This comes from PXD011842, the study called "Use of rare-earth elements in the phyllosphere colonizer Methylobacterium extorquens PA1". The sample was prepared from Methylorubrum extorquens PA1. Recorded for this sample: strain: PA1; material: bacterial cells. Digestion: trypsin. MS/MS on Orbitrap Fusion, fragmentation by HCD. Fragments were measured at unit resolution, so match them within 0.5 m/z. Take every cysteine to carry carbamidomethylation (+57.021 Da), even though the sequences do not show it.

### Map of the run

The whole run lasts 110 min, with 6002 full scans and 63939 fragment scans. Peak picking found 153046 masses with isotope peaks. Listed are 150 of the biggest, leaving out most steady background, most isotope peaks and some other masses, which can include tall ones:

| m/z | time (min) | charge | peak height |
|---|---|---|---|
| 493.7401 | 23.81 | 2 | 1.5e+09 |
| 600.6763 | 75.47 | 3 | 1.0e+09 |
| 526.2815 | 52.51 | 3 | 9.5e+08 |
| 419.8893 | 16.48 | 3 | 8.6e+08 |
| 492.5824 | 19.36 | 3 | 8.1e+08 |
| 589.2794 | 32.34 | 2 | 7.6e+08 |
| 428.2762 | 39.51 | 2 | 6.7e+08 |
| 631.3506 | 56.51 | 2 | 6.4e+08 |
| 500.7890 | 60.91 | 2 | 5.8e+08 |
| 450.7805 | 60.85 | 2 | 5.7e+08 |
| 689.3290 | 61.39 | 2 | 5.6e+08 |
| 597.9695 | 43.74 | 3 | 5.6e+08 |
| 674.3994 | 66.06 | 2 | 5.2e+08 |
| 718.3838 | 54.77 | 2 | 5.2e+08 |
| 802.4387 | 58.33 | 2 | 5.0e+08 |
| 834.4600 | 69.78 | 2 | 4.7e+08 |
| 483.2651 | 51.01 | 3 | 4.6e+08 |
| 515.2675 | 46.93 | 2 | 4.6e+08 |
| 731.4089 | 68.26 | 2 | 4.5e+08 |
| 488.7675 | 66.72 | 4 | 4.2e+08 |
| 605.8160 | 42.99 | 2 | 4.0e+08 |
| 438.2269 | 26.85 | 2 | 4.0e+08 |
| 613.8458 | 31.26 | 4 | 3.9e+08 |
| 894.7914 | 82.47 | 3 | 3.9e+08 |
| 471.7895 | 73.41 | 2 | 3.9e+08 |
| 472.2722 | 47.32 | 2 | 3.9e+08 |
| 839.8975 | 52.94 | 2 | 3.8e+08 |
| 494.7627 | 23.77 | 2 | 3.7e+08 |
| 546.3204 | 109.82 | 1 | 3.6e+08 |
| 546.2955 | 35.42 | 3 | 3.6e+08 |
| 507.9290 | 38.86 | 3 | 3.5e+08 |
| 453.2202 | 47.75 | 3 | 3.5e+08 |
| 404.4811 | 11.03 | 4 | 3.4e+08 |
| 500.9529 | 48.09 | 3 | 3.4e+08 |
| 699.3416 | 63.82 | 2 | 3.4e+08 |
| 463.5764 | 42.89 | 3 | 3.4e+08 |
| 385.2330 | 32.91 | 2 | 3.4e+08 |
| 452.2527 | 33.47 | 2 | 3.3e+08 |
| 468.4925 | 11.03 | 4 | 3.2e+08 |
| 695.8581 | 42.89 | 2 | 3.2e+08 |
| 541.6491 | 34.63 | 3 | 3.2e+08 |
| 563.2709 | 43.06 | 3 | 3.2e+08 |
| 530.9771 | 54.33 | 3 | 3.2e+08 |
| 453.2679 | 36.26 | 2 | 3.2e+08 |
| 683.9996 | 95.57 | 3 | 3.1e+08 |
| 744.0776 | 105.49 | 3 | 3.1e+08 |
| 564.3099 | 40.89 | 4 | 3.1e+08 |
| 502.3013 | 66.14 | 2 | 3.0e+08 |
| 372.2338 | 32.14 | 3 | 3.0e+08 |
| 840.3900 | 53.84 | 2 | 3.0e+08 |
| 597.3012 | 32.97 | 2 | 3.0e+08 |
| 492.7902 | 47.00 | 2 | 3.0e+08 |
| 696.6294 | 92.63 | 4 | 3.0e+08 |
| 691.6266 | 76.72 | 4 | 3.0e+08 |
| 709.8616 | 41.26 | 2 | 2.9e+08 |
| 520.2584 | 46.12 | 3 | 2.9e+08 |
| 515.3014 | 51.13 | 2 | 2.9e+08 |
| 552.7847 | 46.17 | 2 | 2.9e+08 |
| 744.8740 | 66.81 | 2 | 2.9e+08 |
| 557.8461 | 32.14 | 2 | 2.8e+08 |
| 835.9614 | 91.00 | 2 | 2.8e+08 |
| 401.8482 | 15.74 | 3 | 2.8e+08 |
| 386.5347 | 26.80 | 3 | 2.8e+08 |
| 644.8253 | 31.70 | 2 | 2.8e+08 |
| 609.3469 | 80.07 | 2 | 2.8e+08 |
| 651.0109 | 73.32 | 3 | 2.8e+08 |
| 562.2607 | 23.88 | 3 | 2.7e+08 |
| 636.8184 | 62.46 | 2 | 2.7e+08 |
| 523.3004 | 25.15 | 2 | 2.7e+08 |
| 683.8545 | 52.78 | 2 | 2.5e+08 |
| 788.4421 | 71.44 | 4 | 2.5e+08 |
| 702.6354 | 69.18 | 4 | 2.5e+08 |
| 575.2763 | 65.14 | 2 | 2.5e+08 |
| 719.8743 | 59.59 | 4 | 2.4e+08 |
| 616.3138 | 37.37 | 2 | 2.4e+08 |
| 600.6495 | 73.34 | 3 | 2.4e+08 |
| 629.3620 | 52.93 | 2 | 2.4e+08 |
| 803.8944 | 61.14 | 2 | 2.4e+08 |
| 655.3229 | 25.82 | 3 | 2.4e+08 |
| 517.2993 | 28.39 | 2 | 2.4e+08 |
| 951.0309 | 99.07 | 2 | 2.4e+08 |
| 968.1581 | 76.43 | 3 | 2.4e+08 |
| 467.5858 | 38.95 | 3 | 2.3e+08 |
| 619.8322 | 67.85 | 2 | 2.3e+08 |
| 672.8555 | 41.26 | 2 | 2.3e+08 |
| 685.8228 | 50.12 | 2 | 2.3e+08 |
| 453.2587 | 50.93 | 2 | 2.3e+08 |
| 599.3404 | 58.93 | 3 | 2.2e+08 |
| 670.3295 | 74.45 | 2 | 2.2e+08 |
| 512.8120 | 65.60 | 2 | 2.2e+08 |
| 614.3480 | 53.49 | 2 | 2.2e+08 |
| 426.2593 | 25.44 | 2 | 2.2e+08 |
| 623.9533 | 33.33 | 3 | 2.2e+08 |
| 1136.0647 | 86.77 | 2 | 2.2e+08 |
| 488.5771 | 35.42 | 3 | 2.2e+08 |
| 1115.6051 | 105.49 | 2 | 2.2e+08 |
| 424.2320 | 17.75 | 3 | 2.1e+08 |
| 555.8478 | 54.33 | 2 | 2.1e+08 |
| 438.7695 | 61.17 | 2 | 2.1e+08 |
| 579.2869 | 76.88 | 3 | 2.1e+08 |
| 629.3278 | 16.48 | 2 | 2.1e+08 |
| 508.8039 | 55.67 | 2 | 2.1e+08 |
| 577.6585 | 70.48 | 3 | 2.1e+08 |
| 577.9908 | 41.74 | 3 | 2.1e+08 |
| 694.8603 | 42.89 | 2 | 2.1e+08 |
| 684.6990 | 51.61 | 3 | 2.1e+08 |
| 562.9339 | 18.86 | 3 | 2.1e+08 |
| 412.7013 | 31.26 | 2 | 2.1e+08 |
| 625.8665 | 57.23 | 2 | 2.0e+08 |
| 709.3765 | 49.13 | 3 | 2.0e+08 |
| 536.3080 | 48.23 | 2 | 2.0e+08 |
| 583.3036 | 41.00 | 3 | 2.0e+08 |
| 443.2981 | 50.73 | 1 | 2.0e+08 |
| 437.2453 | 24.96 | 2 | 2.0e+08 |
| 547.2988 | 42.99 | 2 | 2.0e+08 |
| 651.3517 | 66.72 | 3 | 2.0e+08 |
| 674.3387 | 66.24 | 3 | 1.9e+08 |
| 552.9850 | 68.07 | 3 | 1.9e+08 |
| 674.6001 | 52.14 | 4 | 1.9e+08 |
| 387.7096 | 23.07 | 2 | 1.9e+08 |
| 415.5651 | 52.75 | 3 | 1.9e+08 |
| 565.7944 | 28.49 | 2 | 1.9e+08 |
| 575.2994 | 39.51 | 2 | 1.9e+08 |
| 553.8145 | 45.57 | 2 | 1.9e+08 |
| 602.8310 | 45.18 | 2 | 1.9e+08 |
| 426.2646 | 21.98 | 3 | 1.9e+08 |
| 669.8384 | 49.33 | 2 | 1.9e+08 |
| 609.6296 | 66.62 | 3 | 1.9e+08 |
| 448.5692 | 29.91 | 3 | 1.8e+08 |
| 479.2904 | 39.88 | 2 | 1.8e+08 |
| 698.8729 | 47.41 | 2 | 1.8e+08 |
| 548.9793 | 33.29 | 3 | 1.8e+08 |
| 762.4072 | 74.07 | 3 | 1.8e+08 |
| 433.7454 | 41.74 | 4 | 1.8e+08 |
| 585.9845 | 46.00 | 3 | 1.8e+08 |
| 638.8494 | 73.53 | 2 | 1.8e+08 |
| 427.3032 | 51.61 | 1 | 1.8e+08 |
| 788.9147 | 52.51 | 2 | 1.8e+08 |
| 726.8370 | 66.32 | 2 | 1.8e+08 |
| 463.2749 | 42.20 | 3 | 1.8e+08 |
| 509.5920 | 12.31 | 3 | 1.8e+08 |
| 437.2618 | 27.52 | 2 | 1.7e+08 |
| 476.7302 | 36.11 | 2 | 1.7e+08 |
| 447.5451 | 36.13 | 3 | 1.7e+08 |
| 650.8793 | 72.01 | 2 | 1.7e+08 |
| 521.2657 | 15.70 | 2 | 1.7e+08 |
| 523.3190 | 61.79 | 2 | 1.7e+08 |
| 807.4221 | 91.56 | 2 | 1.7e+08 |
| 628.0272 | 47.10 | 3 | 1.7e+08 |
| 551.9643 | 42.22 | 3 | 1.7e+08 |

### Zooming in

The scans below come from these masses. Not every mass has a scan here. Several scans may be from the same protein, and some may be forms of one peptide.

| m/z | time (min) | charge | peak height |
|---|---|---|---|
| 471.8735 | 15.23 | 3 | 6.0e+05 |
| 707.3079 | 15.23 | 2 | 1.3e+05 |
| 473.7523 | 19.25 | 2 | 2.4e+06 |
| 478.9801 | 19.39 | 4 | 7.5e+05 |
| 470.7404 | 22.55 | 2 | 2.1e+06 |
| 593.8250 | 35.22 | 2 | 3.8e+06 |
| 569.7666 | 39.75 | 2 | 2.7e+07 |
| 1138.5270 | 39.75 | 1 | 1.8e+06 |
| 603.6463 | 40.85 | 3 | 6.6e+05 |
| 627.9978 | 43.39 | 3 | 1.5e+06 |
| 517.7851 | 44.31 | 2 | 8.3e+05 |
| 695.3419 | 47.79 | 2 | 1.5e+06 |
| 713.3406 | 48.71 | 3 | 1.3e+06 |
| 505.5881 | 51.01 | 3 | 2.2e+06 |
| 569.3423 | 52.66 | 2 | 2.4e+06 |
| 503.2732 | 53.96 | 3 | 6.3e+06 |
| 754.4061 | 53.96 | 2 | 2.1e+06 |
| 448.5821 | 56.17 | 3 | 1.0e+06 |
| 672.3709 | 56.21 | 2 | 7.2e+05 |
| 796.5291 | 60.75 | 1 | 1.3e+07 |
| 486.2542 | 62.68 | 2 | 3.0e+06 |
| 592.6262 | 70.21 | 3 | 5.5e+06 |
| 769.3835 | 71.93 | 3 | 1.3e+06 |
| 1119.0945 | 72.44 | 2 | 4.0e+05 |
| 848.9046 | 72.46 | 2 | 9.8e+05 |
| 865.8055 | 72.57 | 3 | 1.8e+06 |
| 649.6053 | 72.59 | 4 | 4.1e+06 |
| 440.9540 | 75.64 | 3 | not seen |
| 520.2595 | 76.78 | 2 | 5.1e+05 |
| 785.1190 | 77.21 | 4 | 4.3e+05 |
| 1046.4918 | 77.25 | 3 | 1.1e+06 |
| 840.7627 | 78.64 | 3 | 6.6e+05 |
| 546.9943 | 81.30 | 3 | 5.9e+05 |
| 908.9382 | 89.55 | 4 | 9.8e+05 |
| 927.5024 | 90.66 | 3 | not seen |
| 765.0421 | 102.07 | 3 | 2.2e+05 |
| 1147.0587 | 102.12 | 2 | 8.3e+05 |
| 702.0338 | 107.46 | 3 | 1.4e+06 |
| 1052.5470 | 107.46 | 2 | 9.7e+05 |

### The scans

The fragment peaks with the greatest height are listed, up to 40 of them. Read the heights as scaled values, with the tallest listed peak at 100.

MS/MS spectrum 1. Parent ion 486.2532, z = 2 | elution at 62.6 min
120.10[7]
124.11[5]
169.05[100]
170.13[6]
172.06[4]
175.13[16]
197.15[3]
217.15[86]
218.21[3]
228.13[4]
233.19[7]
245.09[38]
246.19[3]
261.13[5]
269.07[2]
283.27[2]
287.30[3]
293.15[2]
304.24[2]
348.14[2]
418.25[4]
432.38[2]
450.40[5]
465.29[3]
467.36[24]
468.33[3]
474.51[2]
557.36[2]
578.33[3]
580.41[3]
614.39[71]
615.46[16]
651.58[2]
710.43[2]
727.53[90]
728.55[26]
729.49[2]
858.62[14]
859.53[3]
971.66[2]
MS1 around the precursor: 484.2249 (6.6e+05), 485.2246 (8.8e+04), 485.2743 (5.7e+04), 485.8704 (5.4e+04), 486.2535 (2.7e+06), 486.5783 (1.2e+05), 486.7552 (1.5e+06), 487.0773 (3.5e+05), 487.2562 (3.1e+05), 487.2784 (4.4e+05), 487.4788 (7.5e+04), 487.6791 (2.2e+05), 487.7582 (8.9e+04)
Putative peptide: LMIFYER
Probability correct: 99%
Next best: nothing close
Peak assignments:
- Imm-F, 120.10
- y1, 175.13
- a2, 217.15
- b2, 245.09
- y2-NH3, 287.30
- y2, 304.24
- y3-NH3, 450.40
- y3, 467.36
- y3 13C, 468.33
- y4, 614.39
- y4 13C, 615.46
- y5, 727.53
- y5 13C, 728.55
- y6, 858.62
- y6 13C, 859.53

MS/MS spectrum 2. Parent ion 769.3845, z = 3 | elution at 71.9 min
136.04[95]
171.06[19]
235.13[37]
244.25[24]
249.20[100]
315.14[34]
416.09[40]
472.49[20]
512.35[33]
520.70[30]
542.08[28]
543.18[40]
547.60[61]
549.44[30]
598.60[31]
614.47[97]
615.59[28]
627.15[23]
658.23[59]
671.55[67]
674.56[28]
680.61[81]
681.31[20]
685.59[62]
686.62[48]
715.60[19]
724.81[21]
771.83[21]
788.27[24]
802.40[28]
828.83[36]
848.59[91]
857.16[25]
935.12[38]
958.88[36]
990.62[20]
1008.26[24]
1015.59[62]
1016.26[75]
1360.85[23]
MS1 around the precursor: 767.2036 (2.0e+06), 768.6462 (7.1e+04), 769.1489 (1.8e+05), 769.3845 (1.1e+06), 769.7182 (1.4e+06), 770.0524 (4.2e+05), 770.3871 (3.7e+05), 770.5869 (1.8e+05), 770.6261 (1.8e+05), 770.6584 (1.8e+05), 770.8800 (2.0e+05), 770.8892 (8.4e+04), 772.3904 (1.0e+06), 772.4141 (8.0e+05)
Putative peptide: LYTEGFHVPEGEVYAAVEAPK
Probability correct: 90%
Next best: nothing close
Peak assignments:
- Imm-Y, 136.04
- y2, 244.25
- a2, 249.20
- y3, 315.14
- y5, 543.18
- y6, 614.47
- y6 13C, 615.59
- y13^2+ or b12^2+, 680.61
- y7, 685.59
- b14-H2O^2+, 802.40
- y8, 848.59
- y19^2+, 1015.59

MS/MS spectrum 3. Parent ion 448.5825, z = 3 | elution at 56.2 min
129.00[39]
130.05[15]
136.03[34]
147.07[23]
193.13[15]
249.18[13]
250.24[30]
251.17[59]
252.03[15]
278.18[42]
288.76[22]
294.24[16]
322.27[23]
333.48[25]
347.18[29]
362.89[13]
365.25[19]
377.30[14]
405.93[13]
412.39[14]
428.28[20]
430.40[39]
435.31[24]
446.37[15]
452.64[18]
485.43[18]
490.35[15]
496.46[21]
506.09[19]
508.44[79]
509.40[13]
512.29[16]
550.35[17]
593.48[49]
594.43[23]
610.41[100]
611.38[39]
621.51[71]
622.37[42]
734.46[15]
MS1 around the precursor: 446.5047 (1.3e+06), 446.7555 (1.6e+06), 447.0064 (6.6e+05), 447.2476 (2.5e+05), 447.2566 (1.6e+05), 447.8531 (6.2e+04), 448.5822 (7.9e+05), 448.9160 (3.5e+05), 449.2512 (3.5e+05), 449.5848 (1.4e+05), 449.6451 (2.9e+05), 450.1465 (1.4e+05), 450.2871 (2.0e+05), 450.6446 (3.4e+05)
Putative peptide: LHAADLLNYSVK
Probability correct: 99%
Next best: nothing close
Peak assignments:
- Imm-Y, 136.03
- y1, 147.07
- b2, 251.17
- a3, 294.24
- b3, 322.27
- y3, 333.48
- b5-H2O, 490.35
- y4, 496.46
- b5, 508.44
- b5 13C, 509.40
- y5, 610.41
- y5 13C, 611.38
- b6, 621.51
- b7, 734.46

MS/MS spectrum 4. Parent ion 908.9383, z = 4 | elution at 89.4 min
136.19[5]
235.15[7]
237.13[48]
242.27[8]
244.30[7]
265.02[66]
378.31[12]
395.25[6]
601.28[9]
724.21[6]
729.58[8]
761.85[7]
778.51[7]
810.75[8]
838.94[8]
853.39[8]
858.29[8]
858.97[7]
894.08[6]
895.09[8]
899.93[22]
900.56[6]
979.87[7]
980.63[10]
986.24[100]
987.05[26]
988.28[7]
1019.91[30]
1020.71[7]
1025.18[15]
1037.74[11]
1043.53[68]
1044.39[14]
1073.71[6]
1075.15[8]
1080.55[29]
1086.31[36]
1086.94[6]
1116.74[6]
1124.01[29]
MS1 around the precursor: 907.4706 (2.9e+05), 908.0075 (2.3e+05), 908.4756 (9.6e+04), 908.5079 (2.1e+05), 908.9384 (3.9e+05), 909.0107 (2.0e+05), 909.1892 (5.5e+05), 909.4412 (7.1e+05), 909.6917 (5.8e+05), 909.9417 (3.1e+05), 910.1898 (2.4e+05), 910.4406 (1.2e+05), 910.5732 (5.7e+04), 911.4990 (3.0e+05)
Putative peptide: TYLQATPYFDRLDYVAPMNQEHAFCLAIER
Probability correct: 90%
Next best: nothing close
Peak assignments:
- Imm-Y, 136.19
- a2, 237.13
- b2, 265.02
- b3, 378.31
- y5, 601.28
- y14^2+, 858.29
- y15^2+, 894.08
- y24^3+, 986.24
- y25^3+, 1019.91
- y17^2+, 1025.18
- y26^3+, 1043.53
- y27^3+, 1086.31

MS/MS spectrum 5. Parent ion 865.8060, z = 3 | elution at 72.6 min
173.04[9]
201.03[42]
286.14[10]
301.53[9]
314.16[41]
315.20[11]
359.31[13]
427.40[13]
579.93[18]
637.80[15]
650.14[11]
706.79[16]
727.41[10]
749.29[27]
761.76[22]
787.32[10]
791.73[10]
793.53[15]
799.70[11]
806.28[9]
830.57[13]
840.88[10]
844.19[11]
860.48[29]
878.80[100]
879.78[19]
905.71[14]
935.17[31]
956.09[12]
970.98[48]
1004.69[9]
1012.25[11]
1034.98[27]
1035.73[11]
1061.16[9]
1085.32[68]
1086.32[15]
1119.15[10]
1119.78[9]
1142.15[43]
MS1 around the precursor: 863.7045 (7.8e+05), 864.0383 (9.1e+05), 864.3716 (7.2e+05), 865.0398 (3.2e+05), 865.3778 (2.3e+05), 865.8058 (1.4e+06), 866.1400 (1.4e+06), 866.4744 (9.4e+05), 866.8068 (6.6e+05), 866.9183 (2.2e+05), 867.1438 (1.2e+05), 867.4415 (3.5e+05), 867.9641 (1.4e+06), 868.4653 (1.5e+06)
Putative peptide: AEILTQALPHMQRYDQEIVVIK
Probability correct: 90%
Next best: nothing close
Peak assignments:
- a2, 173.04
- b2, 201.03
- a3 or y5^2+, 286.14
- b3, 314.16
- y3, 359.31
- b4, 427.40
- b7, 727.41
- y12^2+ or y19^3+, 761.76
- y14^2+, 878.80
- y15^2+, 935.17
- y16^2+, 970.98
- y17^2+, 1034.98
- y18^2+, 1085.32
- b19^2+, 1119.15

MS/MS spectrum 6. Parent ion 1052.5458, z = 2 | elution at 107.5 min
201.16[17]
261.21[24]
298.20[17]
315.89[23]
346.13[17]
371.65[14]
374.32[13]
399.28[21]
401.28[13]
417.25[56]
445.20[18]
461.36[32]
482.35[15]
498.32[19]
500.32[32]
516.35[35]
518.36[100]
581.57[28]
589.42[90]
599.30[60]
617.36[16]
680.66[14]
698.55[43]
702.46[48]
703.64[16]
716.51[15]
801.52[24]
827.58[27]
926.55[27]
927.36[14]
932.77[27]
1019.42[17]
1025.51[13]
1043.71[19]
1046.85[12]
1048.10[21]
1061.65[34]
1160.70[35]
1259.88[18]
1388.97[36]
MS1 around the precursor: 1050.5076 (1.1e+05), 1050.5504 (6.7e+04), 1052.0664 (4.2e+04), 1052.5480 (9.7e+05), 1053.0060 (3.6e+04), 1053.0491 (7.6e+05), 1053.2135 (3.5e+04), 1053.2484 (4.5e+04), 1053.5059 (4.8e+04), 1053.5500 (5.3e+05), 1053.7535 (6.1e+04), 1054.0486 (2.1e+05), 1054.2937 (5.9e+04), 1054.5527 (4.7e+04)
Putative peptide: VTDEATVEVVEMVLAGSINK
Probability correct: 99%
Next best: nothing close
Peak assignments:
- b2, 201.16
- y2, 261.21
- b3-H2O, 298.20
- y3, 374.32
- a4, 417.25
- b4, 445.20
- y4, 461.36
- b5-H2O, 498.32
- y5-H2O, 500.32
- b5, 516.35
- y5, 518.36
- y6, 589.42
- b6-H2O, 599.30
- b6, 617.36
- b7-H2O, 698.55
- y7, 702.46
- y7 13C, 703.64
- b7, 716.51
- y8, 801.52
- b8-H2O, 827.58
- b9-H2O, 926.55
- b9-H2O 13C, 927.36
- y9, 932.77
- b10-H2O, 1025.51
- y10, 1061.65
- y11, 1160.70
- y12, 1259.88
- y13, 1388.97

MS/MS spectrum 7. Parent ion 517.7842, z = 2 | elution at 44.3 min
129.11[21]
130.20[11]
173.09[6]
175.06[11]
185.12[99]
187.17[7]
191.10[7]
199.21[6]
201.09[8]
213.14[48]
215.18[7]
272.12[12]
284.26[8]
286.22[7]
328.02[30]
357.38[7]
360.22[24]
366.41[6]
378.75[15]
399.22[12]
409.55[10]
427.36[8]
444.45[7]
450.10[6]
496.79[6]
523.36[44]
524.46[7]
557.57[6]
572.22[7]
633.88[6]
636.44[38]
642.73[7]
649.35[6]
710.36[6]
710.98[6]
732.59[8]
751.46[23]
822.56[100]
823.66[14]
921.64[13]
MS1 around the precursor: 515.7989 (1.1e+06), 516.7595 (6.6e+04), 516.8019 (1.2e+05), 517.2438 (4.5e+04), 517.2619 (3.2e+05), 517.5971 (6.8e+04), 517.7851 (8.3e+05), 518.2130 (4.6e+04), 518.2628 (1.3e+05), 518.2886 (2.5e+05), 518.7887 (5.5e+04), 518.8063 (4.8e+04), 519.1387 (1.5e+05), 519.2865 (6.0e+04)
Putative peptide: IVADIYGAGR
Probability correct: 99%
Next best: nothing close
Peak assignments:
- y1, 175.06
- a2, 185.12
- b2, 213.14
- y2-NH3, 215.18
- b3, 284.26
- y3-NH3, 286.22
- y4, 360.22
- b4, 399.22
- y5, 523.36
- y5 13C, 524.46
- y6, 636.44
- b7, 732.59
- y7, 751.46
- y8, 822.56
- y8 13C, 823.66
- y9, 921.64

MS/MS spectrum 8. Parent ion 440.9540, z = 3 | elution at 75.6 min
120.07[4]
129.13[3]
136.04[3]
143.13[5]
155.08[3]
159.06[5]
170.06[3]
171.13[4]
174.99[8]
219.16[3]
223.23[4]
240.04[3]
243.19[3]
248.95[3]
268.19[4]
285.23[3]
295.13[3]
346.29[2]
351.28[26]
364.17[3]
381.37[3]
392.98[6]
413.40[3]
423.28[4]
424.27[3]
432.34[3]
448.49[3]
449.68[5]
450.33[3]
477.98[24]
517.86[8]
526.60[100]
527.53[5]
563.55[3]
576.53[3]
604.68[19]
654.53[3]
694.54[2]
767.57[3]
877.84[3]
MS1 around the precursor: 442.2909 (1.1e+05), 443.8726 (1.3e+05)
Putative peptide: LGVPGILQVLRR
Probability correct: 99%
Next best: nothing close
Peak assignments:
- a2, 143.13
- b2, 171.13
- y1, 174.99
- y9^3+, 351.28
- y6^2+, 392.98
- y8^2+, 477.98
- y9^2+, 526.60
- y11^2+, 604.68

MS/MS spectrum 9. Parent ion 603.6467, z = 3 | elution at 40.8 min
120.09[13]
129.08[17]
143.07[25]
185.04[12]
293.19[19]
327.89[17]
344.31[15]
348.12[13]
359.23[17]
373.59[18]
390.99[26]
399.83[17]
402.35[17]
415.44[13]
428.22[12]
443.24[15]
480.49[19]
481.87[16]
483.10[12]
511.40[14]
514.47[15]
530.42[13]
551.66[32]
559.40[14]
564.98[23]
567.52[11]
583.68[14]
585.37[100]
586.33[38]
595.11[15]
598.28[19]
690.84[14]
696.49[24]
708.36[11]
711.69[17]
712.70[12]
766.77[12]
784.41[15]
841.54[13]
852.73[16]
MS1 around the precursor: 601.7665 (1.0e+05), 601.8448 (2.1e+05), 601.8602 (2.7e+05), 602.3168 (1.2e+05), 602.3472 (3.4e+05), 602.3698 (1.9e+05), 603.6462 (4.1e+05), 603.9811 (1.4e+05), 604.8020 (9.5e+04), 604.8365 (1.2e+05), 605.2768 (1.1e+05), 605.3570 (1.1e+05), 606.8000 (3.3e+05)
Putative peptide: QNVQIASGAVGAQPSPER
Probability correct: 60%
Next best: nothing close
Peak assignments:
- y5^2+, 293.19
- y5, 585.37
- y5 13C, 586.33
- y7, 784.41

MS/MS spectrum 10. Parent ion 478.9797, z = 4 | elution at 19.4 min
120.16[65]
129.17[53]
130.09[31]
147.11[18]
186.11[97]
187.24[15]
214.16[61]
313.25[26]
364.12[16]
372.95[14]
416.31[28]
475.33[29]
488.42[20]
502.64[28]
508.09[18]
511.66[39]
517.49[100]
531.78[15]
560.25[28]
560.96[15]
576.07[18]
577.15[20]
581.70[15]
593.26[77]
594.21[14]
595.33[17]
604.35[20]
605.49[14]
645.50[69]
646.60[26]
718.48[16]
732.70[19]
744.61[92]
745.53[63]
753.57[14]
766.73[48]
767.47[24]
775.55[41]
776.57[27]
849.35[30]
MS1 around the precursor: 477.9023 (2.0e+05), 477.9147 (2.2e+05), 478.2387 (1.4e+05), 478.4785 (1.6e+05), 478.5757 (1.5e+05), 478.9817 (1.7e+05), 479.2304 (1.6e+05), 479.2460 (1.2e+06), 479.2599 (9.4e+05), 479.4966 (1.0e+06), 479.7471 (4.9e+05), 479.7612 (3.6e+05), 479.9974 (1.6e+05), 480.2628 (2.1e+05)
Putative peptide: unidentified

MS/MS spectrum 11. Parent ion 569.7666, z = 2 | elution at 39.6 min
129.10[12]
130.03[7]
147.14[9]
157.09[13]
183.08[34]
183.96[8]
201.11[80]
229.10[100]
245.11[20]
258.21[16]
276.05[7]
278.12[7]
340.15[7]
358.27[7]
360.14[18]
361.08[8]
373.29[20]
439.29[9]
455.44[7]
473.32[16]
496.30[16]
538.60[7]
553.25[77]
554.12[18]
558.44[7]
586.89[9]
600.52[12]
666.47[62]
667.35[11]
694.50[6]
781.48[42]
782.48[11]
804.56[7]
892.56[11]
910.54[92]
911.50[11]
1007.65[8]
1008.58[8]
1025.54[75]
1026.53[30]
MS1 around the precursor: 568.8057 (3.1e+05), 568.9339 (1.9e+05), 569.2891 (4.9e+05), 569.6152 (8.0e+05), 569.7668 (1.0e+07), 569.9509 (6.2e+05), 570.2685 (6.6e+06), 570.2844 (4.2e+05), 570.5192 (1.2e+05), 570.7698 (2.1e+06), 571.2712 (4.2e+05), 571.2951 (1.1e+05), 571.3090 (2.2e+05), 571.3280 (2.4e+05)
Putative peptide: IDEDLGGYEK
Probability correct: 99%
Next best: nothing close
Peak assignments:
- y1-H2O, 129.10
- y1, 147.14
- a2, 201.11
- b2, 229.10
- y2-H2O, 258.21
- b3-H2O, 340.15
- b3, 358.27
- y3, 439.29
- b4-H2O, 455.44
- b4, 473.32
- y4, 496.30
- y5, 553.25
- y5 13C, 554.12
- a5, 558.44
- y6, 666.47
- y6 13C, 667.35
- y7, 781.48
- y7 13C, 782.48
- y8-H2O, 892.56
- y8, 910.54
- y8 13C, 911.50
- y9-H2O, 1007.65
- y9-NH3, 1008.58
- y9, 1025.54
- y9 13C, 1026.53

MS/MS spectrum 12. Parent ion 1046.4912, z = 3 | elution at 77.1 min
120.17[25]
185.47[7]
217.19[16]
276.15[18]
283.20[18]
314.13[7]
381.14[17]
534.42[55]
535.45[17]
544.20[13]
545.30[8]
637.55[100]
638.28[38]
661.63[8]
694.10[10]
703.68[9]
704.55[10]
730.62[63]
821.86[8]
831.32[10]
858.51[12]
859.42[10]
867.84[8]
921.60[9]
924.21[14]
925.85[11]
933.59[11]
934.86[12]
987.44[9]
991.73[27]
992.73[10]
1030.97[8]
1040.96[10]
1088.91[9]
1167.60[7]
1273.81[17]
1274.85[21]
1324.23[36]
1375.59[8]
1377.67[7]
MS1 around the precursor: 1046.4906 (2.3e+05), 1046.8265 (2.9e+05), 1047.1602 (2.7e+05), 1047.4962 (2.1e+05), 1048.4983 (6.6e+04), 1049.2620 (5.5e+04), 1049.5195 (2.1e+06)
Putative peptide: TDFQPGYHPGYTNPTGMPGQGGFPVPYVR
Probability correct: 90%
Next best: nothing close
Peak assignments:
- Imm-F, 120.17
- b2, 217.19
- y4, 534.42
- y4 13C, 535.45
- y12^2+, 637.55
- y6, 730.62
- b16-H2O^2+, 858.51
- b16^2+, 867.84
- b17-H2O^2+, 924.21
- y26^3+, 925.85
- y9, 991.73
- y9 13C, 992.73
- precursor-H2O^3+, 1040.96
- y12, 1273.81

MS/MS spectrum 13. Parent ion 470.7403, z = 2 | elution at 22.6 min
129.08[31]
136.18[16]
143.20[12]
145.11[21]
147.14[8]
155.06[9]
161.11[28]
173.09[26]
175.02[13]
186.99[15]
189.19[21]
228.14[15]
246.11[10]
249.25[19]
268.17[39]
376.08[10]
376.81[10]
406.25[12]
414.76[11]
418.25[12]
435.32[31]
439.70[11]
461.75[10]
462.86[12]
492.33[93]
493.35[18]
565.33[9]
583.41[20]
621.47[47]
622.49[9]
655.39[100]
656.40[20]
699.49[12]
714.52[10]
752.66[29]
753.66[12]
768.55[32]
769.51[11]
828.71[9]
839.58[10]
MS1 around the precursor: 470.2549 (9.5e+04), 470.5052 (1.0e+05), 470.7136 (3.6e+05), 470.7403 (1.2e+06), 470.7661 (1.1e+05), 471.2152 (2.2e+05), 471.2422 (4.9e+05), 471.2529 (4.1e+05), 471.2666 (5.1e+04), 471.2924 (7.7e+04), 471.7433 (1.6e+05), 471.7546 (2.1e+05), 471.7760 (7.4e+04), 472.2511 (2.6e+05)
Putative peptide: ATLYSTER
Probability correct: 99%
Next best: nothing close
Peak assignments:
- Imm-Y, 136.18
- a2, 145.11
- b2-H2O, 155.06
- b2, 173.09
- y1, 175.02
- b3-H2O, 268.17
- y7^2+, 435.32
- precursor-H2O^2+, 461.75
- y4, 492.33
- y4 13C, 493.35
- y5, 655.39
- y5 13C, 656.40
- y6, 768.55
- y6 13C, 769.51

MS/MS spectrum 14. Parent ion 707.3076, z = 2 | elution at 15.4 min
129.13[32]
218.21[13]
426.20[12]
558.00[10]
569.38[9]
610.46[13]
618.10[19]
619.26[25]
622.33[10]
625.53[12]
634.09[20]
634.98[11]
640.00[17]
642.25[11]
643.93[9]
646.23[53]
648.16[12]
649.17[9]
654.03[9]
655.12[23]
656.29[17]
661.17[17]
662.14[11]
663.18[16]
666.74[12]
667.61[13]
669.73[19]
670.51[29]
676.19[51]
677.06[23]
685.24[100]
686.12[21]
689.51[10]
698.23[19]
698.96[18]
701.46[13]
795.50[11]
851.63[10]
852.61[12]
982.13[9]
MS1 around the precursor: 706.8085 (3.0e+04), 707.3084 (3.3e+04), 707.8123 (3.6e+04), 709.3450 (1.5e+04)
Putative peptide: VAEHEGGDPSEMR
Probability correct: 90%
Next best: nothing close
Peak assignments:
- y10^2+, 558.00
- y5, 619.26
- y11^2+, 622.33
- precursor-H2O^2+, 698.23
- b8, 795.50

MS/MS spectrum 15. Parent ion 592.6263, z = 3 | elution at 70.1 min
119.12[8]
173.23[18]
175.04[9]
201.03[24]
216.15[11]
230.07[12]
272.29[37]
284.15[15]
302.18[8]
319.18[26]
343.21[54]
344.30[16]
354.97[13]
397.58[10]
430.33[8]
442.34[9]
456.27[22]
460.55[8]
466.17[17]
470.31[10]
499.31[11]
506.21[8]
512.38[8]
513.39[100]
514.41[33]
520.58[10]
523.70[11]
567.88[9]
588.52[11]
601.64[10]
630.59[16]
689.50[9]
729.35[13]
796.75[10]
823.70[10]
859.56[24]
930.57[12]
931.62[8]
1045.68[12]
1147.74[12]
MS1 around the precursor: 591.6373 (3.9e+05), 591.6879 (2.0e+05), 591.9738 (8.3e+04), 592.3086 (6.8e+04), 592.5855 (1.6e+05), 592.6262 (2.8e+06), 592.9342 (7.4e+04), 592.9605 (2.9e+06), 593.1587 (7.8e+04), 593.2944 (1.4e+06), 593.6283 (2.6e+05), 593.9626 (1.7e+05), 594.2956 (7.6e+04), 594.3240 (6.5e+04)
Putative peptide: no confident match

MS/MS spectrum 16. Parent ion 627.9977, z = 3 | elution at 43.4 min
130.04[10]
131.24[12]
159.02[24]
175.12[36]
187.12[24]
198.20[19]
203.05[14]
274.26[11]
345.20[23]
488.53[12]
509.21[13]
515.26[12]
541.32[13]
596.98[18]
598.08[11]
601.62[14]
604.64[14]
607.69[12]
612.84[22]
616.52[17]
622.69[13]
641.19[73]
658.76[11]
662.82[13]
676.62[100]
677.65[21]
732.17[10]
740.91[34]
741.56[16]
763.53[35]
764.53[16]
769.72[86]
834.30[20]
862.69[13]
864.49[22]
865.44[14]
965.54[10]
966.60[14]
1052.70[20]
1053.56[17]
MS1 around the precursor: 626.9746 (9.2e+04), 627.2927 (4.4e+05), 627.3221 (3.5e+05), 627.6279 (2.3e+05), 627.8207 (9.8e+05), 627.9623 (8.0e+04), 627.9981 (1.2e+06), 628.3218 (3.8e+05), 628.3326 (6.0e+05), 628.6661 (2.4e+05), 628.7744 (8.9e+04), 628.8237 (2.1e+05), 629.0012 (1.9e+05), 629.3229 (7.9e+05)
Putative peptide: ASGEGEAGNAVVIAVRPER
Probability correct: 99%
Next best: nothing close
Peak assignments:
- b2, 159.02
- y1, 175.12
- b3-H2O, 198.20
- b4, 345.20
- y18^3+ or b14-H2O^2+, 604.64
- y11^2+, 612.84
- y12^2+, 641.19
- y13^2+, 676.62
- y14^2+, 740.91
- y15^2+, 769.72
- y16^2+, 834.30
- y17^2+, 862.69

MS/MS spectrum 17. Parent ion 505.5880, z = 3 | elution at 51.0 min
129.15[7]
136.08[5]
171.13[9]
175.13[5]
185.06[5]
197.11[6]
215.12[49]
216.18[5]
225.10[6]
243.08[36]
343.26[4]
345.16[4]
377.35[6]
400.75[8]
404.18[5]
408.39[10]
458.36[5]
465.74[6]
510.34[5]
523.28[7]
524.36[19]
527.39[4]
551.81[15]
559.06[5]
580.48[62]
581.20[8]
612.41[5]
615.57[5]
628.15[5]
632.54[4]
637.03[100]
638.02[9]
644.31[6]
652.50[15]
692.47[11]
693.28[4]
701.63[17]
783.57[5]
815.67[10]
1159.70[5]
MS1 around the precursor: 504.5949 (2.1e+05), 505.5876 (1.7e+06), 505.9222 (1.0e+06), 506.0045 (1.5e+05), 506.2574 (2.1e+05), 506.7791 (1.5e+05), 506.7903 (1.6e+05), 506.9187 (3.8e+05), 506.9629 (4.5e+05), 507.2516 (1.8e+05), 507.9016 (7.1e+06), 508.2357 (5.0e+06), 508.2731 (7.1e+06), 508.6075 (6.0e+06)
Putative peptide: IELGGDDYKFTTR
Probability correct: 99%
Next best: nothing close
Peak assignments:
- Imm-Y, 136.08
- y1, 175.13
- a2, 215.12
- b2, 243.08
- y3, 377.35
- y6^2+, 408.39
- y7^2+, 465.74
- y8^2+, 523.28
- y4, 524.36
- y9^2+, 551.81
- y10^2+, 580.48
- y11^2+, 637.03
- y5, 652.50
- y12-H2O^2+, 692.47
- y12^2+, 701.63
- y6, 815.67
- y10, 1159.70

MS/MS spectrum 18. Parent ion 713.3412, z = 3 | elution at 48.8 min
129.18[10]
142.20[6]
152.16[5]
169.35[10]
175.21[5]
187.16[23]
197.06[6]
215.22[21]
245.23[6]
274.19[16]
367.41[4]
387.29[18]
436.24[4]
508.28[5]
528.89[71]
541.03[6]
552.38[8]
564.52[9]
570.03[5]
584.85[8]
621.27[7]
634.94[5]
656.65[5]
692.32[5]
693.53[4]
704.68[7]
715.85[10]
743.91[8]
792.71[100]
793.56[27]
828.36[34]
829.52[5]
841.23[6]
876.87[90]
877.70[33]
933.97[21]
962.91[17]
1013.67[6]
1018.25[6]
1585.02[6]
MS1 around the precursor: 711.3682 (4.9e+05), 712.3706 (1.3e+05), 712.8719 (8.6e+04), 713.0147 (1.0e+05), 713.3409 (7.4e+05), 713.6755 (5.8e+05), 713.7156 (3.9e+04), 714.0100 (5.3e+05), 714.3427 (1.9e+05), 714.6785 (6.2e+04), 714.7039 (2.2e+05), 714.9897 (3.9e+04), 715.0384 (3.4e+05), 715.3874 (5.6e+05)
Putative peptide: ITGDPAPGYTSGDTIKEMER
Probability correct: 99%
Next best: nothing close
Peak assignments:
- y1, 175.21
- a2, 187.16
- b2-H2O, 197.06
- b2, 215.22
- b4, 387.29
- y14^3+, 528.89
- y15^3+, 552.38
- y4, 564.52
- y16^3+, 584.85
- y5, 692.32
- y13^2+, 743.91
- y14^2+, 792.71
- y15^2+, 828.36
- y16^2+, 876.87
- y17^2+, 933.97
- y18^2+, 962.91

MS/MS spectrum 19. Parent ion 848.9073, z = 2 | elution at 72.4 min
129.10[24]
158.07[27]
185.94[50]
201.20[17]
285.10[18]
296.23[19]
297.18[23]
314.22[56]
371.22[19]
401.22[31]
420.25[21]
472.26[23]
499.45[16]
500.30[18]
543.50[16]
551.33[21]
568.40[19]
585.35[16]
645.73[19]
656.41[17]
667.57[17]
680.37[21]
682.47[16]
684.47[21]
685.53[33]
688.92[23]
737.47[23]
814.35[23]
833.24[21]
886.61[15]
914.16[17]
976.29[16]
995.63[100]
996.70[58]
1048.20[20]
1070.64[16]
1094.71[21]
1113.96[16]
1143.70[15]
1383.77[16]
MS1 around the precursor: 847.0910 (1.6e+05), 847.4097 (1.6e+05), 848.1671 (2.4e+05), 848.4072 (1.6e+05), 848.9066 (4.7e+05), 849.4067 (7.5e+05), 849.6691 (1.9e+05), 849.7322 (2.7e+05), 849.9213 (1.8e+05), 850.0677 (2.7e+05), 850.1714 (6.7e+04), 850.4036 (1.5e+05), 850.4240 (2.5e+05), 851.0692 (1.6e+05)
Putative peptide: NAQGTMVPMSSFADLK
Probability correct: 90%
Next best: nothing close
Peak assignments:
- y1-H2O, 129.10
- a2, 158.07
- b2, 185.94
- b3-H2O, 296.23
- b3-NH3, 297.18
- b3, 314.22
- b4, 371.22
- b5, 472.26
- b6-H2O, 585.35
- y6, 680.37
- b7-H2O, 684.47
- y9, 995.63
- y9 13C, 996.70
- y10, 1094.71
- y13, 1383.77

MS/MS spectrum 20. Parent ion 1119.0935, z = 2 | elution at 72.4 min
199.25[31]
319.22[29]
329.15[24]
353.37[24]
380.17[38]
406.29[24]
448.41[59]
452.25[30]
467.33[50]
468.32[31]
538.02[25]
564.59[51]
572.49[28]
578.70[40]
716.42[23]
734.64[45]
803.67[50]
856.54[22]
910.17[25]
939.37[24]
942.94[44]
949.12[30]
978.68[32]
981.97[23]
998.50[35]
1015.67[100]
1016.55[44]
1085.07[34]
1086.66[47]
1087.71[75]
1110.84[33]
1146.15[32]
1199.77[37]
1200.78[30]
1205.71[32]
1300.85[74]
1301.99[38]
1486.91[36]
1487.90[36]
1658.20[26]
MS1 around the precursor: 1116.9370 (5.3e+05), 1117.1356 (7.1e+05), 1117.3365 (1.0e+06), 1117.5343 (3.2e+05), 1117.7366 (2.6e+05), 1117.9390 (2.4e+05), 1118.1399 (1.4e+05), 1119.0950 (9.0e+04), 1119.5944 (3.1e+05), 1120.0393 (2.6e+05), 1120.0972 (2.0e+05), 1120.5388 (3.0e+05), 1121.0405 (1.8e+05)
Putative peptide: LNGGPAAGISVTLAPDGNAIETAK
Probability correct: 90%
Next best: nothing close
Peak assignments:
- y3, 319.22
- y4, 448.41
- y8, 803.67
- y10, 1015.67
- y10 13C, 1016.55
- y11, 1086.66
- y12, 1199.77
- y12 13C, 1200.78
- y13, 1300.85
- y13 13C, 1301.99
- y15, 1486.91
- y15 13C, 1487.90

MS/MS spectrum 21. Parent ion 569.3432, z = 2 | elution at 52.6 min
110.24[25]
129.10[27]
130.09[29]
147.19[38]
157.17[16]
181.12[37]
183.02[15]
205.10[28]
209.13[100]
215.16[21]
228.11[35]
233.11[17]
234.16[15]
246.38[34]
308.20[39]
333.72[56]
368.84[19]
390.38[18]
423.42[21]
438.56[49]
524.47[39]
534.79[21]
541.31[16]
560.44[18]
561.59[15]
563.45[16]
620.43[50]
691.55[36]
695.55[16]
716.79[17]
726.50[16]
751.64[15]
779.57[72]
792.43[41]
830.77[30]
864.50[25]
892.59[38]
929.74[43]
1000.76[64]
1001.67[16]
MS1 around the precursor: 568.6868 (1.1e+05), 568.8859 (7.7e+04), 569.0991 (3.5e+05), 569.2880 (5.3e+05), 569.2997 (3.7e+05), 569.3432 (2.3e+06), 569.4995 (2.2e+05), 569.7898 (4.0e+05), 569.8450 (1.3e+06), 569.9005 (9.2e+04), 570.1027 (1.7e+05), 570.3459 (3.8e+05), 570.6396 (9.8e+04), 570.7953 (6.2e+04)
Putative peptide: HAVNFPIIVK
Probability correct: 99%
Next best: nothing close
Peak assignments:
- y1-H2O, 129.10
- y1-NH3, 130.09
- y1, 147.19
- a2, 181.12
- b2, 209.13
- y2, 246.38
- b3, 308.20
- b7^2+, 390.38
- precursor-H2O^2+, 560.44
- y6, 716.79
- a7, 751.64
- b7, 779.57
- y7, 830.77
- b8, 892.59
- y8, 929.74
- y9, 1000.76
- y9 13C, 1001.67

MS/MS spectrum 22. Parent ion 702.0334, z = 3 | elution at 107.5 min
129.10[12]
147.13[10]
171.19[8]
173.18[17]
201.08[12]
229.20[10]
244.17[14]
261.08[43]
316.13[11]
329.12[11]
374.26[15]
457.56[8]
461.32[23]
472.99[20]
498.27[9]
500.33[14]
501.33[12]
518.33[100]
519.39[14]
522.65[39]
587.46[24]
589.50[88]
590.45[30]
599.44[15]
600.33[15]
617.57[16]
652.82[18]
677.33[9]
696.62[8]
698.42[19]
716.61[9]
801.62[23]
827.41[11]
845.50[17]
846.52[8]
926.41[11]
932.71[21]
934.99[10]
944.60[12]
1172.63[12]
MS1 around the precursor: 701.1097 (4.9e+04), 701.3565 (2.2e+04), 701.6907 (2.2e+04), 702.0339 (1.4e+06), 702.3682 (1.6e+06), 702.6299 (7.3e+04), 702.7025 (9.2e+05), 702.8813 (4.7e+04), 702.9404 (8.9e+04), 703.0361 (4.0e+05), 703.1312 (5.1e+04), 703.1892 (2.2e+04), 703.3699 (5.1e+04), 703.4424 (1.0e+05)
Same neutral mass as scan 6, at another charge and at about the same time. Recurring here: that scan's b7, y2, y3, y4, y5, y6, y8 and y9.
Putative peptide: VTDEATVEVVEMVLAGSINK
Probability correct: 99%
Next best: nothing close
Peak assignments:
- y1-H2O, 129.10
- y1, 147.13
- a2, 173.18
- b2, 201.08
- y2-NH3, 244.17
- y2, 261.08
- b3, 316.13
- y3, 374.26
- y4, 461.32
- b9^2+, 472.99
- b5-H2O, 498.27
- y5-H2O, 500.33
- y5, 518.33
- y5 13C, 519.39
- b10^2+, 522.65
- y6, 589.50
- y6 13C, 590.45
- b6-H2O, 599.44
- b7-H2O, 698.42
- b7, 716.61
- y8, 801.62
- b8-H2O, 827.41
- b8, 845.50
- b8 13C, 846.52
- b9-H2O, 926.41
- y9, 932.71
- b9, 944.60
- b11, 1172.63

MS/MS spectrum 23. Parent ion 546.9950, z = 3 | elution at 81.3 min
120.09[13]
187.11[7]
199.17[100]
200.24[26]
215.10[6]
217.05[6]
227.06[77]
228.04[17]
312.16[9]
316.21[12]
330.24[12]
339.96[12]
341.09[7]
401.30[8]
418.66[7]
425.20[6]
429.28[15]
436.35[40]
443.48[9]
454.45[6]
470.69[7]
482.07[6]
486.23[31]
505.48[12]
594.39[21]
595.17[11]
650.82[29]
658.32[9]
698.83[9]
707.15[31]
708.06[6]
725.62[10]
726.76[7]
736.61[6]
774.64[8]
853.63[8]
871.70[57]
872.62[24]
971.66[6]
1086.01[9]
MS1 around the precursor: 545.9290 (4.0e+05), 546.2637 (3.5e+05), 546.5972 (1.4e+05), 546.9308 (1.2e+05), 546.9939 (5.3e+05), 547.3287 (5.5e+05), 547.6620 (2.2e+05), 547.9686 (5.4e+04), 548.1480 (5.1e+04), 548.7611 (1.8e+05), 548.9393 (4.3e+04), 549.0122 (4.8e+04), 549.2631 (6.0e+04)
Putative peptide: LLLLTDVPGVLDKDK
Probability correct: 99%
Next best: nothing close
Peak assignments:
- a2, 199.17
- y8^2+, 436.35
- y9^2+, 486.23
- y4, 505.48
- y12^2+, 650.82
- y13^2+, 707.15
- y7, 774.64
- y8-H2O, 853.63
- y8, 871.70
- y8 13C, 872.62

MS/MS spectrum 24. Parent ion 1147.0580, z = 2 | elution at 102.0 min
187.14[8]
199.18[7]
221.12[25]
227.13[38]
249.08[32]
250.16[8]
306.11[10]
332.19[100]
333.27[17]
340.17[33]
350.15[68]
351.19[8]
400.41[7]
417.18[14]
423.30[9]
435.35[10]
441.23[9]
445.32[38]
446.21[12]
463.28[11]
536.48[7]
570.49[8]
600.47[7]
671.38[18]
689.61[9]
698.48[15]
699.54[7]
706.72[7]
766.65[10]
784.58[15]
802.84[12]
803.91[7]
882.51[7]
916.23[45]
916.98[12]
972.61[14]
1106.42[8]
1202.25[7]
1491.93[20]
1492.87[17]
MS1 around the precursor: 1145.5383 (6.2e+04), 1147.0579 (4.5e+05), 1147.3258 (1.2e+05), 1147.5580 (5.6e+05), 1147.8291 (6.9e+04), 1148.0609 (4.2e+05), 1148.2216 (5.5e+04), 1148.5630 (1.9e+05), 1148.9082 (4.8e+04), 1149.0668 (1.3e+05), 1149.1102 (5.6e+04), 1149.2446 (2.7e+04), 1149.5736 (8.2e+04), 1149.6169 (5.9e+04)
Putative peptide: TFTLPELPYAYDALGPYM(+15.99)SK
Probability correct: 90%
Next best: nothing close
Peak assignments:
- a2, 221.12
- b2, 249.08
- b3-H2O, 332.19
- b3, 350.15
- b3 13C, 351.19
- a4, 435.35
- b4-H2O, 445.32
- b4-H2O 13C, 446.21
- b4, 463.28
- b6-H2O, 671.38
- b6, 689.61
- y6, 698.48
- y6 13C, 699.54
- b7-H2O, 784.58
- b7 or y14^2+, 802.84
- y8, 882.51
- y16^2+, 916.23
- y17^2+, 972.61
- y13, 1491.93
- y13 13C, 1492.87

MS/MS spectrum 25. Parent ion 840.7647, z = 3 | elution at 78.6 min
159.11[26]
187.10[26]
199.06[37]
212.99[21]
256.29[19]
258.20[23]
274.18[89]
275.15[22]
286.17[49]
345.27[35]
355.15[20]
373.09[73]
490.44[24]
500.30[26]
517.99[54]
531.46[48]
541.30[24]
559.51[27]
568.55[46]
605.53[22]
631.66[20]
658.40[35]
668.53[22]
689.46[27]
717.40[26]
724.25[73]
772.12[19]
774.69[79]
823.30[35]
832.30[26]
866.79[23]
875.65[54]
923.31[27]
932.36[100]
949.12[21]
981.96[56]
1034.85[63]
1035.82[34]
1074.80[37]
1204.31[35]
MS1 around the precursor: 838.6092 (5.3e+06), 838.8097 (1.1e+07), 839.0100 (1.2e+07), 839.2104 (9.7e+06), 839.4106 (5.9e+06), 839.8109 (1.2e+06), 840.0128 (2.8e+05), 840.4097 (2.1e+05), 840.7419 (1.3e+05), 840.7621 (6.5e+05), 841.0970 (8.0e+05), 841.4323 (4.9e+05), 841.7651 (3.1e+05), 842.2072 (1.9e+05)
Putative peptide: SADVWVLSDTPVDTPGLVHTSAPR
Probability correct: 98%
Next best: nothing close
Peak assignments:
- b3-H2O, 256.29
- b3, 274.18
- b4-H2O, 355.15
- b4, 373.09
- y10^2+, 517.99
- y5, 531.46
- b5-H2O, 541.30
- b5, 559.51
- y11^2+, 568.55
- b6, 658.40
- y6, 668.53
- y14^2+, 724.25
- y15^2+, 774.69
- y16^2+, 832.30
- y17-H2O^2+, 866.79
- y17^2+, 875.65
- y18-H2O^2+, 923.31
- y18^2+, 932.36
- y19^2+, 981.96
- y10, 1034.85
- y10 13C, 1035.82
- y20^2+ or b10, 1074.80

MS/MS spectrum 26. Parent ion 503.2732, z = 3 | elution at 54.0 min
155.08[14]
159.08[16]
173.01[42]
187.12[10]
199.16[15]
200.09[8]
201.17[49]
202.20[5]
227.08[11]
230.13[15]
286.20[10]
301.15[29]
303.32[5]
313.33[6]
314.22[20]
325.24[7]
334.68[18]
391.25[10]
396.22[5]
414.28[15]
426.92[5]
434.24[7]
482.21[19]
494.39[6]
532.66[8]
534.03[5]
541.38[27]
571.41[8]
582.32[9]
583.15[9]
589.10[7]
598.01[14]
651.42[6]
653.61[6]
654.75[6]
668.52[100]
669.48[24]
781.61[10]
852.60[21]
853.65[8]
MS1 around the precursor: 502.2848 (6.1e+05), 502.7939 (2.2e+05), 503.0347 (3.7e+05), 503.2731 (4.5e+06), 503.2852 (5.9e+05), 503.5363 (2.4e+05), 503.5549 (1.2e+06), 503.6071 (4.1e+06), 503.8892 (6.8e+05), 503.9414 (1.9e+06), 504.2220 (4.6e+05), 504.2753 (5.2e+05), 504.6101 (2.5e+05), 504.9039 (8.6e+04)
Against scan 5, this peptide measures about 1087.60 Da lighter. Recurring here: that scan's b2 and b3. Shifted by that mass, divided by the ion's charge: scan 5's y15^2+ to 391.25 (y6^2+ here), y16^2+ to 426.92 (y7^2+ here), y18^2+ to 541.38 (y9^2+ here).
Putative peptide: AEILTQALPHMQR
Probability correct: 99%
Next best: nothing close
Peak assignments:
- a2, 173.01
- b2, 201.17
- y2, 303.32
- b3, 314.22
- y6^2+, 391.25
- y7^2+, 426.92
- y3, 434.24
- y9^2+, 541.38
- y4, 571.41
- y10-H2O^2+, 589.10
- y10^2+, 598.01
- y5-NH3, 651.42
- y5, 668.52
- y5 13C, 669.48
- y6, 781.61
- y7, 852.60
- y7 13C, 853.65

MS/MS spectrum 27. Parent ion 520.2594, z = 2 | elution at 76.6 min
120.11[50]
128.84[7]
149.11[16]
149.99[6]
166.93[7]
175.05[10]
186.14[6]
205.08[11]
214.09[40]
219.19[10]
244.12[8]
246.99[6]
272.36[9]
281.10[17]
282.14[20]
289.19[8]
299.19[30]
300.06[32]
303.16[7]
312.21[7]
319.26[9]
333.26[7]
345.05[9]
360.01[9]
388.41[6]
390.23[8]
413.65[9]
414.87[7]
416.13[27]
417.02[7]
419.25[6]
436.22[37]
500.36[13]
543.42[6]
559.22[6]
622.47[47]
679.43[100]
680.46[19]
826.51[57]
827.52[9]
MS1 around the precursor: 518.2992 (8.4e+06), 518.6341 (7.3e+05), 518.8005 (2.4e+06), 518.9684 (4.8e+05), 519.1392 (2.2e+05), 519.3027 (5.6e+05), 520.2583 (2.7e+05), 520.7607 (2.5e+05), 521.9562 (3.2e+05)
Putative peptide: GGVFGWFNR
Probability correct: 99%
Next best: nothing close
Peak assignments:
- Imm-F, 120.11
- y1, 175.05
- a3, 186.14
- b3, 214.09
- y2, 289.19
- a4, 333.26
- a5, 390.23
- y6^2+, 413.65
- y3-NH3, 419.25
- y3, 436.22
- y4, 622.47
- y5, 679.43
- y5 13C, 680.46
- y6, 826.51
- y6 13C, 827.52

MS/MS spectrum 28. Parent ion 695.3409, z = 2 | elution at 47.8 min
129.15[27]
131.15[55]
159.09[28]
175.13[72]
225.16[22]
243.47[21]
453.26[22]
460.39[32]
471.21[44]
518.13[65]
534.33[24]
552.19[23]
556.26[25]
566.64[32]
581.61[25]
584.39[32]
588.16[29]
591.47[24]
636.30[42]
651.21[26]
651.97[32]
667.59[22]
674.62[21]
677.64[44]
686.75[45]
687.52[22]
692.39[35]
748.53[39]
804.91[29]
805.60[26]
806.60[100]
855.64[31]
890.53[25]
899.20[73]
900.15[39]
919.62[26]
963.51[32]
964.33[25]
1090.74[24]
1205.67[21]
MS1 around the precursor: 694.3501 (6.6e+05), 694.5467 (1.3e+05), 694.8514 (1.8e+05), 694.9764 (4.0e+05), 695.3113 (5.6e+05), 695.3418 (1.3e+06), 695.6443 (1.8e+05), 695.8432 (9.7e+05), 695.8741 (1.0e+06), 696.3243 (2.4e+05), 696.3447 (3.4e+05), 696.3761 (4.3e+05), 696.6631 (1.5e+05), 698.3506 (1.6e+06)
Putative peptide: SPDGNINTMALTR
Probability correct: 99%
Next best: nothing close
Peak assignments:
- y1, 175.13
- b5-H2O, 453.26
- y4, 460.39
- b5, 471.21
- a6, 556.26
- b6, 584.39
- y5, 591.47
- y12^2+, 651.97
- precursor-H2O^2+, 686.75
- y6, 692.39
- y7, 806.60
- y8, 919.62
- y10, 1090.74
- y11, 1205.67

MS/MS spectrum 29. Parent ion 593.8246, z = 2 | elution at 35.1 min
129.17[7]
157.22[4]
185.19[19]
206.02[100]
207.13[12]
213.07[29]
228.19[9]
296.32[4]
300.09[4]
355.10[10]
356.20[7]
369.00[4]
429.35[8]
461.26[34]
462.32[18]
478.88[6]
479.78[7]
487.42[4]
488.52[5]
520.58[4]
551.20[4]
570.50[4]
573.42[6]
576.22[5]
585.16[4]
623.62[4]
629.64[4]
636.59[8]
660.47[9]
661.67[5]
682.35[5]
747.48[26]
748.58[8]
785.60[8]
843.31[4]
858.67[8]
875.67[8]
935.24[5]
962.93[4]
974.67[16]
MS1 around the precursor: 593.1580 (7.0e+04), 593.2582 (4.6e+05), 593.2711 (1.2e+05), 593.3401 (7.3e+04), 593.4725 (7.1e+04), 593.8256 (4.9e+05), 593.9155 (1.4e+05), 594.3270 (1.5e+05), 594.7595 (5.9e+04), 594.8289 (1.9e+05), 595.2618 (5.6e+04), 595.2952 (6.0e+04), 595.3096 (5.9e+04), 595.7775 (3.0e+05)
Putative peptide: VIVQSEDLQR
Probability correct: 90%
Next best: nothing close
Peak assignments:
- y1-H2O, 157.22
- a2, 185.19
- b2, 213.07
- y7-H2O^2+, 429.35
- precursor-H2O^2+, 585.16
- y5, 660.47
- y6, 747.48
- y6 13C, 748.58
- y7, 875.67
- y8, 974.67

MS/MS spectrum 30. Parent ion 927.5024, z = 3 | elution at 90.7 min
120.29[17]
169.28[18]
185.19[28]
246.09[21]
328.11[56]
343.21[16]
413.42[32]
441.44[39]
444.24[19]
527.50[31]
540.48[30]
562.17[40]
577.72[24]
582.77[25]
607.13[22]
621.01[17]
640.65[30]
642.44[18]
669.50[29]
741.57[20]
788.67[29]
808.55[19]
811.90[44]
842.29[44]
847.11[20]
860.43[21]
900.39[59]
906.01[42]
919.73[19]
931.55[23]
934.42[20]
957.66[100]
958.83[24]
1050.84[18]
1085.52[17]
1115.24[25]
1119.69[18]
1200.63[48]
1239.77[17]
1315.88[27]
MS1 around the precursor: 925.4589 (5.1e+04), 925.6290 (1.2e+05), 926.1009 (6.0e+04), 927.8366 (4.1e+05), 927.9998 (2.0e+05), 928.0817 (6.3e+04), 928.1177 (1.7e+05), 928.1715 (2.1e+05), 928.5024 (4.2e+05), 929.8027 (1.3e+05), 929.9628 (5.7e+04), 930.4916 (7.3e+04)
Putative peptide: RGGAVVGNMPGSGVLESAALGPYLPAIAR
Probability correct: 90%
Next best: nothing close
Peak assignments:
- y2, 246.09
- b5, 441.44
- y5, 527.50
- b6, 540.48
- y12^2+, 607.13
- y6, 640.65
- b16^2+, 741.57
- b9, 842.29
- b19-H2O^2+, 847.11
- y8, 900.39
- y9, 957.66
- y9 13C, 958.83
- b14, 1239.77

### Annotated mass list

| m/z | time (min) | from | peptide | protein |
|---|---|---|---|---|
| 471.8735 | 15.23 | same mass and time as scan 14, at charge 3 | VAEHEGGDPSEMR | Uncharacterized protein (A0A2N9ANZ7) |
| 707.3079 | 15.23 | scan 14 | VAEHEGGDPSEMR | Uncharacterized protein (A0A2N9ANZ7) |
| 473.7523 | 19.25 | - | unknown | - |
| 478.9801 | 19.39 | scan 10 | unknown | - |
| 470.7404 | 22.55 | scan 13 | ATLYSTER | Efflux pump membrane transporter (A0AAX3WC17) |
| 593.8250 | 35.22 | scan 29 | VIVQSEDLQR | Efflux pump membrane transporter (A0AAX3WC17) |
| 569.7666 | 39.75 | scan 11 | IDEDLGGYEK | sodB |
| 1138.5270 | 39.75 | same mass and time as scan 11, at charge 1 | IDEDLGGYEK | sodB |
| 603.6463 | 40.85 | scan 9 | QNVQIASGAVGAQPSPER (uncertain) | Efflux pump membrane transporter (A0AAX3WC17), if the peptide is right |
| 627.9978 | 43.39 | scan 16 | ASGEGEAGNAVVIAVRPER | potG |
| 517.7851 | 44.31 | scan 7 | IVADIYGAGR | Uncharacterized protein (A0A2N9ANZ7) |
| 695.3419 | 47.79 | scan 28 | SPDGNINTMALTR | Lysophospholipid acyltransferase family protein (A0A1P8QSW6) |
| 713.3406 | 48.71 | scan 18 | ITGDPAPGYTSGDTIKEMER | Efflux pump membrane transporter (A0AAX3WC17) |
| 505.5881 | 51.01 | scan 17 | IELGGDDYKFTTR | Efflux pump membrane transporter (A0AAX3WC17) |
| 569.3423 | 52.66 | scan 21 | HAVNFPIIVK | Efflux pump membrane transporter (A0AAX3WC17) |
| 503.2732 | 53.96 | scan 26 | AEILTQALPHMQR | argB |
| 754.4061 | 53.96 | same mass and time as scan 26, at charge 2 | AEILTQALPHMQR | argB |
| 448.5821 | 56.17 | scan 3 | LHAADLLNYSVK | Efflux pump membrane transporter (A0AAX3WC17) |
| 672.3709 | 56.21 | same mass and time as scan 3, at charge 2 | LHAADLLNYSVK | Efflux pump membrane transporter (A0AAX3WC17) |
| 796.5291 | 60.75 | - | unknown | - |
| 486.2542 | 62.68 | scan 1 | LMIFYER | nuoD |
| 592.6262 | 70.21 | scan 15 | unknown | - |
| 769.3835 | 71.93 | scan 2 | LYTEGFHVPEGEVYAAVEAPK | nuoD |
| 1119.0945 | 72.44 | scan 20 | LNGGPAAGISVTLAPDGNAIETAK | Efflux pump membrane transporter (A0AAX3WC17) |
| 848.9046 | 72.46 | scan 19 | NAQGTMVPMSSFADLK | Efflux pump membrane transporter (A0AAX3WC17) |
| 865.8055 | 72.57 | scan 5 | AEILTQALPHMQRYDQEIVVIK | argB |
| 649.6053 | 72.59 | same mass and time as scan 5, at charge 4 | AEILTQALPHMQRYDQEIVVIK | argB |
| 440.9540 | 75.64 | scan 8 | LGVPGILQVLRR | Uncharacterized protein (A0A2N9ANZ7) |
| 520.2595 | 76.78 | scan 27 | GGVFGWFNR | Efflux pump membrane transporter (A0AAX3WC17) |
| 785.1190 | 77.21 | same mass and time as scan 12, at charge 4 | TDFQPGYHPGYTNPTGMPGQGGFPVPYVR | RDD family protein (A0A2N9AKD0) |
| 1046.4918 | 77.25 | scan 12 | TDFQPGYHPGYTNPTGMPGQGGFPVPYVR | RDD family protein (A0A2N9AKD0) |
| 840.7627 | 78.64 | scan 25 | SADVWVLSDTPVDTPGLVHTSAPR | Uncharacterized protein (A0A2N9ANZ7) |
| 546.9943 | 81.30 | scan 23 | LLLLTDVPGVLDKDK | argB |
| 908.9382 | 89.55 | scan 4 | TYLQATPYFDRLDYVAPMNQEHAFCLAIER | nuoD |
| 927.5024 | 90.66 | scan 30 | RGGAVVGNMPGSGVLESAALGPYLPAIAR | Uncharacterized protein (A0A2N9ANZ7) |
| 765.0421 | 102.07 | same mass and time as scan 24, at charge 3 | TFTLPELPYAYDALGPYM(+15.99)SK | sodB |
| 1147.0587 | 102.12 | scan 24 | TFTLPELPYAYDALGPYM(+15.99)SK | sodB |
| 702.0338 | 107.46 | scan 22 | VTDEATVEVVEMVLAGSINK | argB |
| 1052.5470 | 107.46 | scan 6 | VTDEATVEVVEMVLAGSINK | argB |

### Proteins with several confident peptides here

- Scans 1, 2 and 4: 3 peptides of NADH-quinone oxidoreductase subunit D (nuoD, A9W1N0, Methylorubrum extorquens). These scans cover residues 57-86, 139-145 and 317-337 of its 396 residues.
- Scans 3, 13, 17, 18, 19, 20, 21, 27 and 29: 9 peptides of Efflux pump membrane transporter (KEC54_18315, A0AAX3WC17, Methylorubrum extorquens). These scans cover residues 175-182, 228-237, 268-304, 509-517, 766-803 and 822-841 of its 1054 residues. Scan 9 may belong here too.
- Scans 5, 6, 22, 23 and 26: 4 peptides of Acetylglutamate kinase (argB, A0A1P8QUI4, Methylorubrum extorquens). These scans cover residues 12-33, 91-110 and 214-228 of its 298 residues.
- Scans 7, 8, 14, 25 and 30: 5 peptides of Uncharacterized protein (TK0001_2288, A0A2N9ANZ7, Methylorubrum extorquens). These scans cover residues 130-139, 321-360, 481-493 and 498-521 of its 846 residues.
- Scans 11 and 24: 2 peptides of Superoxide dismutase (sodB, A0A1S1P2J3, Methylorubrum extorquens). These scans cover residues 2-21 and 100-109 of its 199 residues.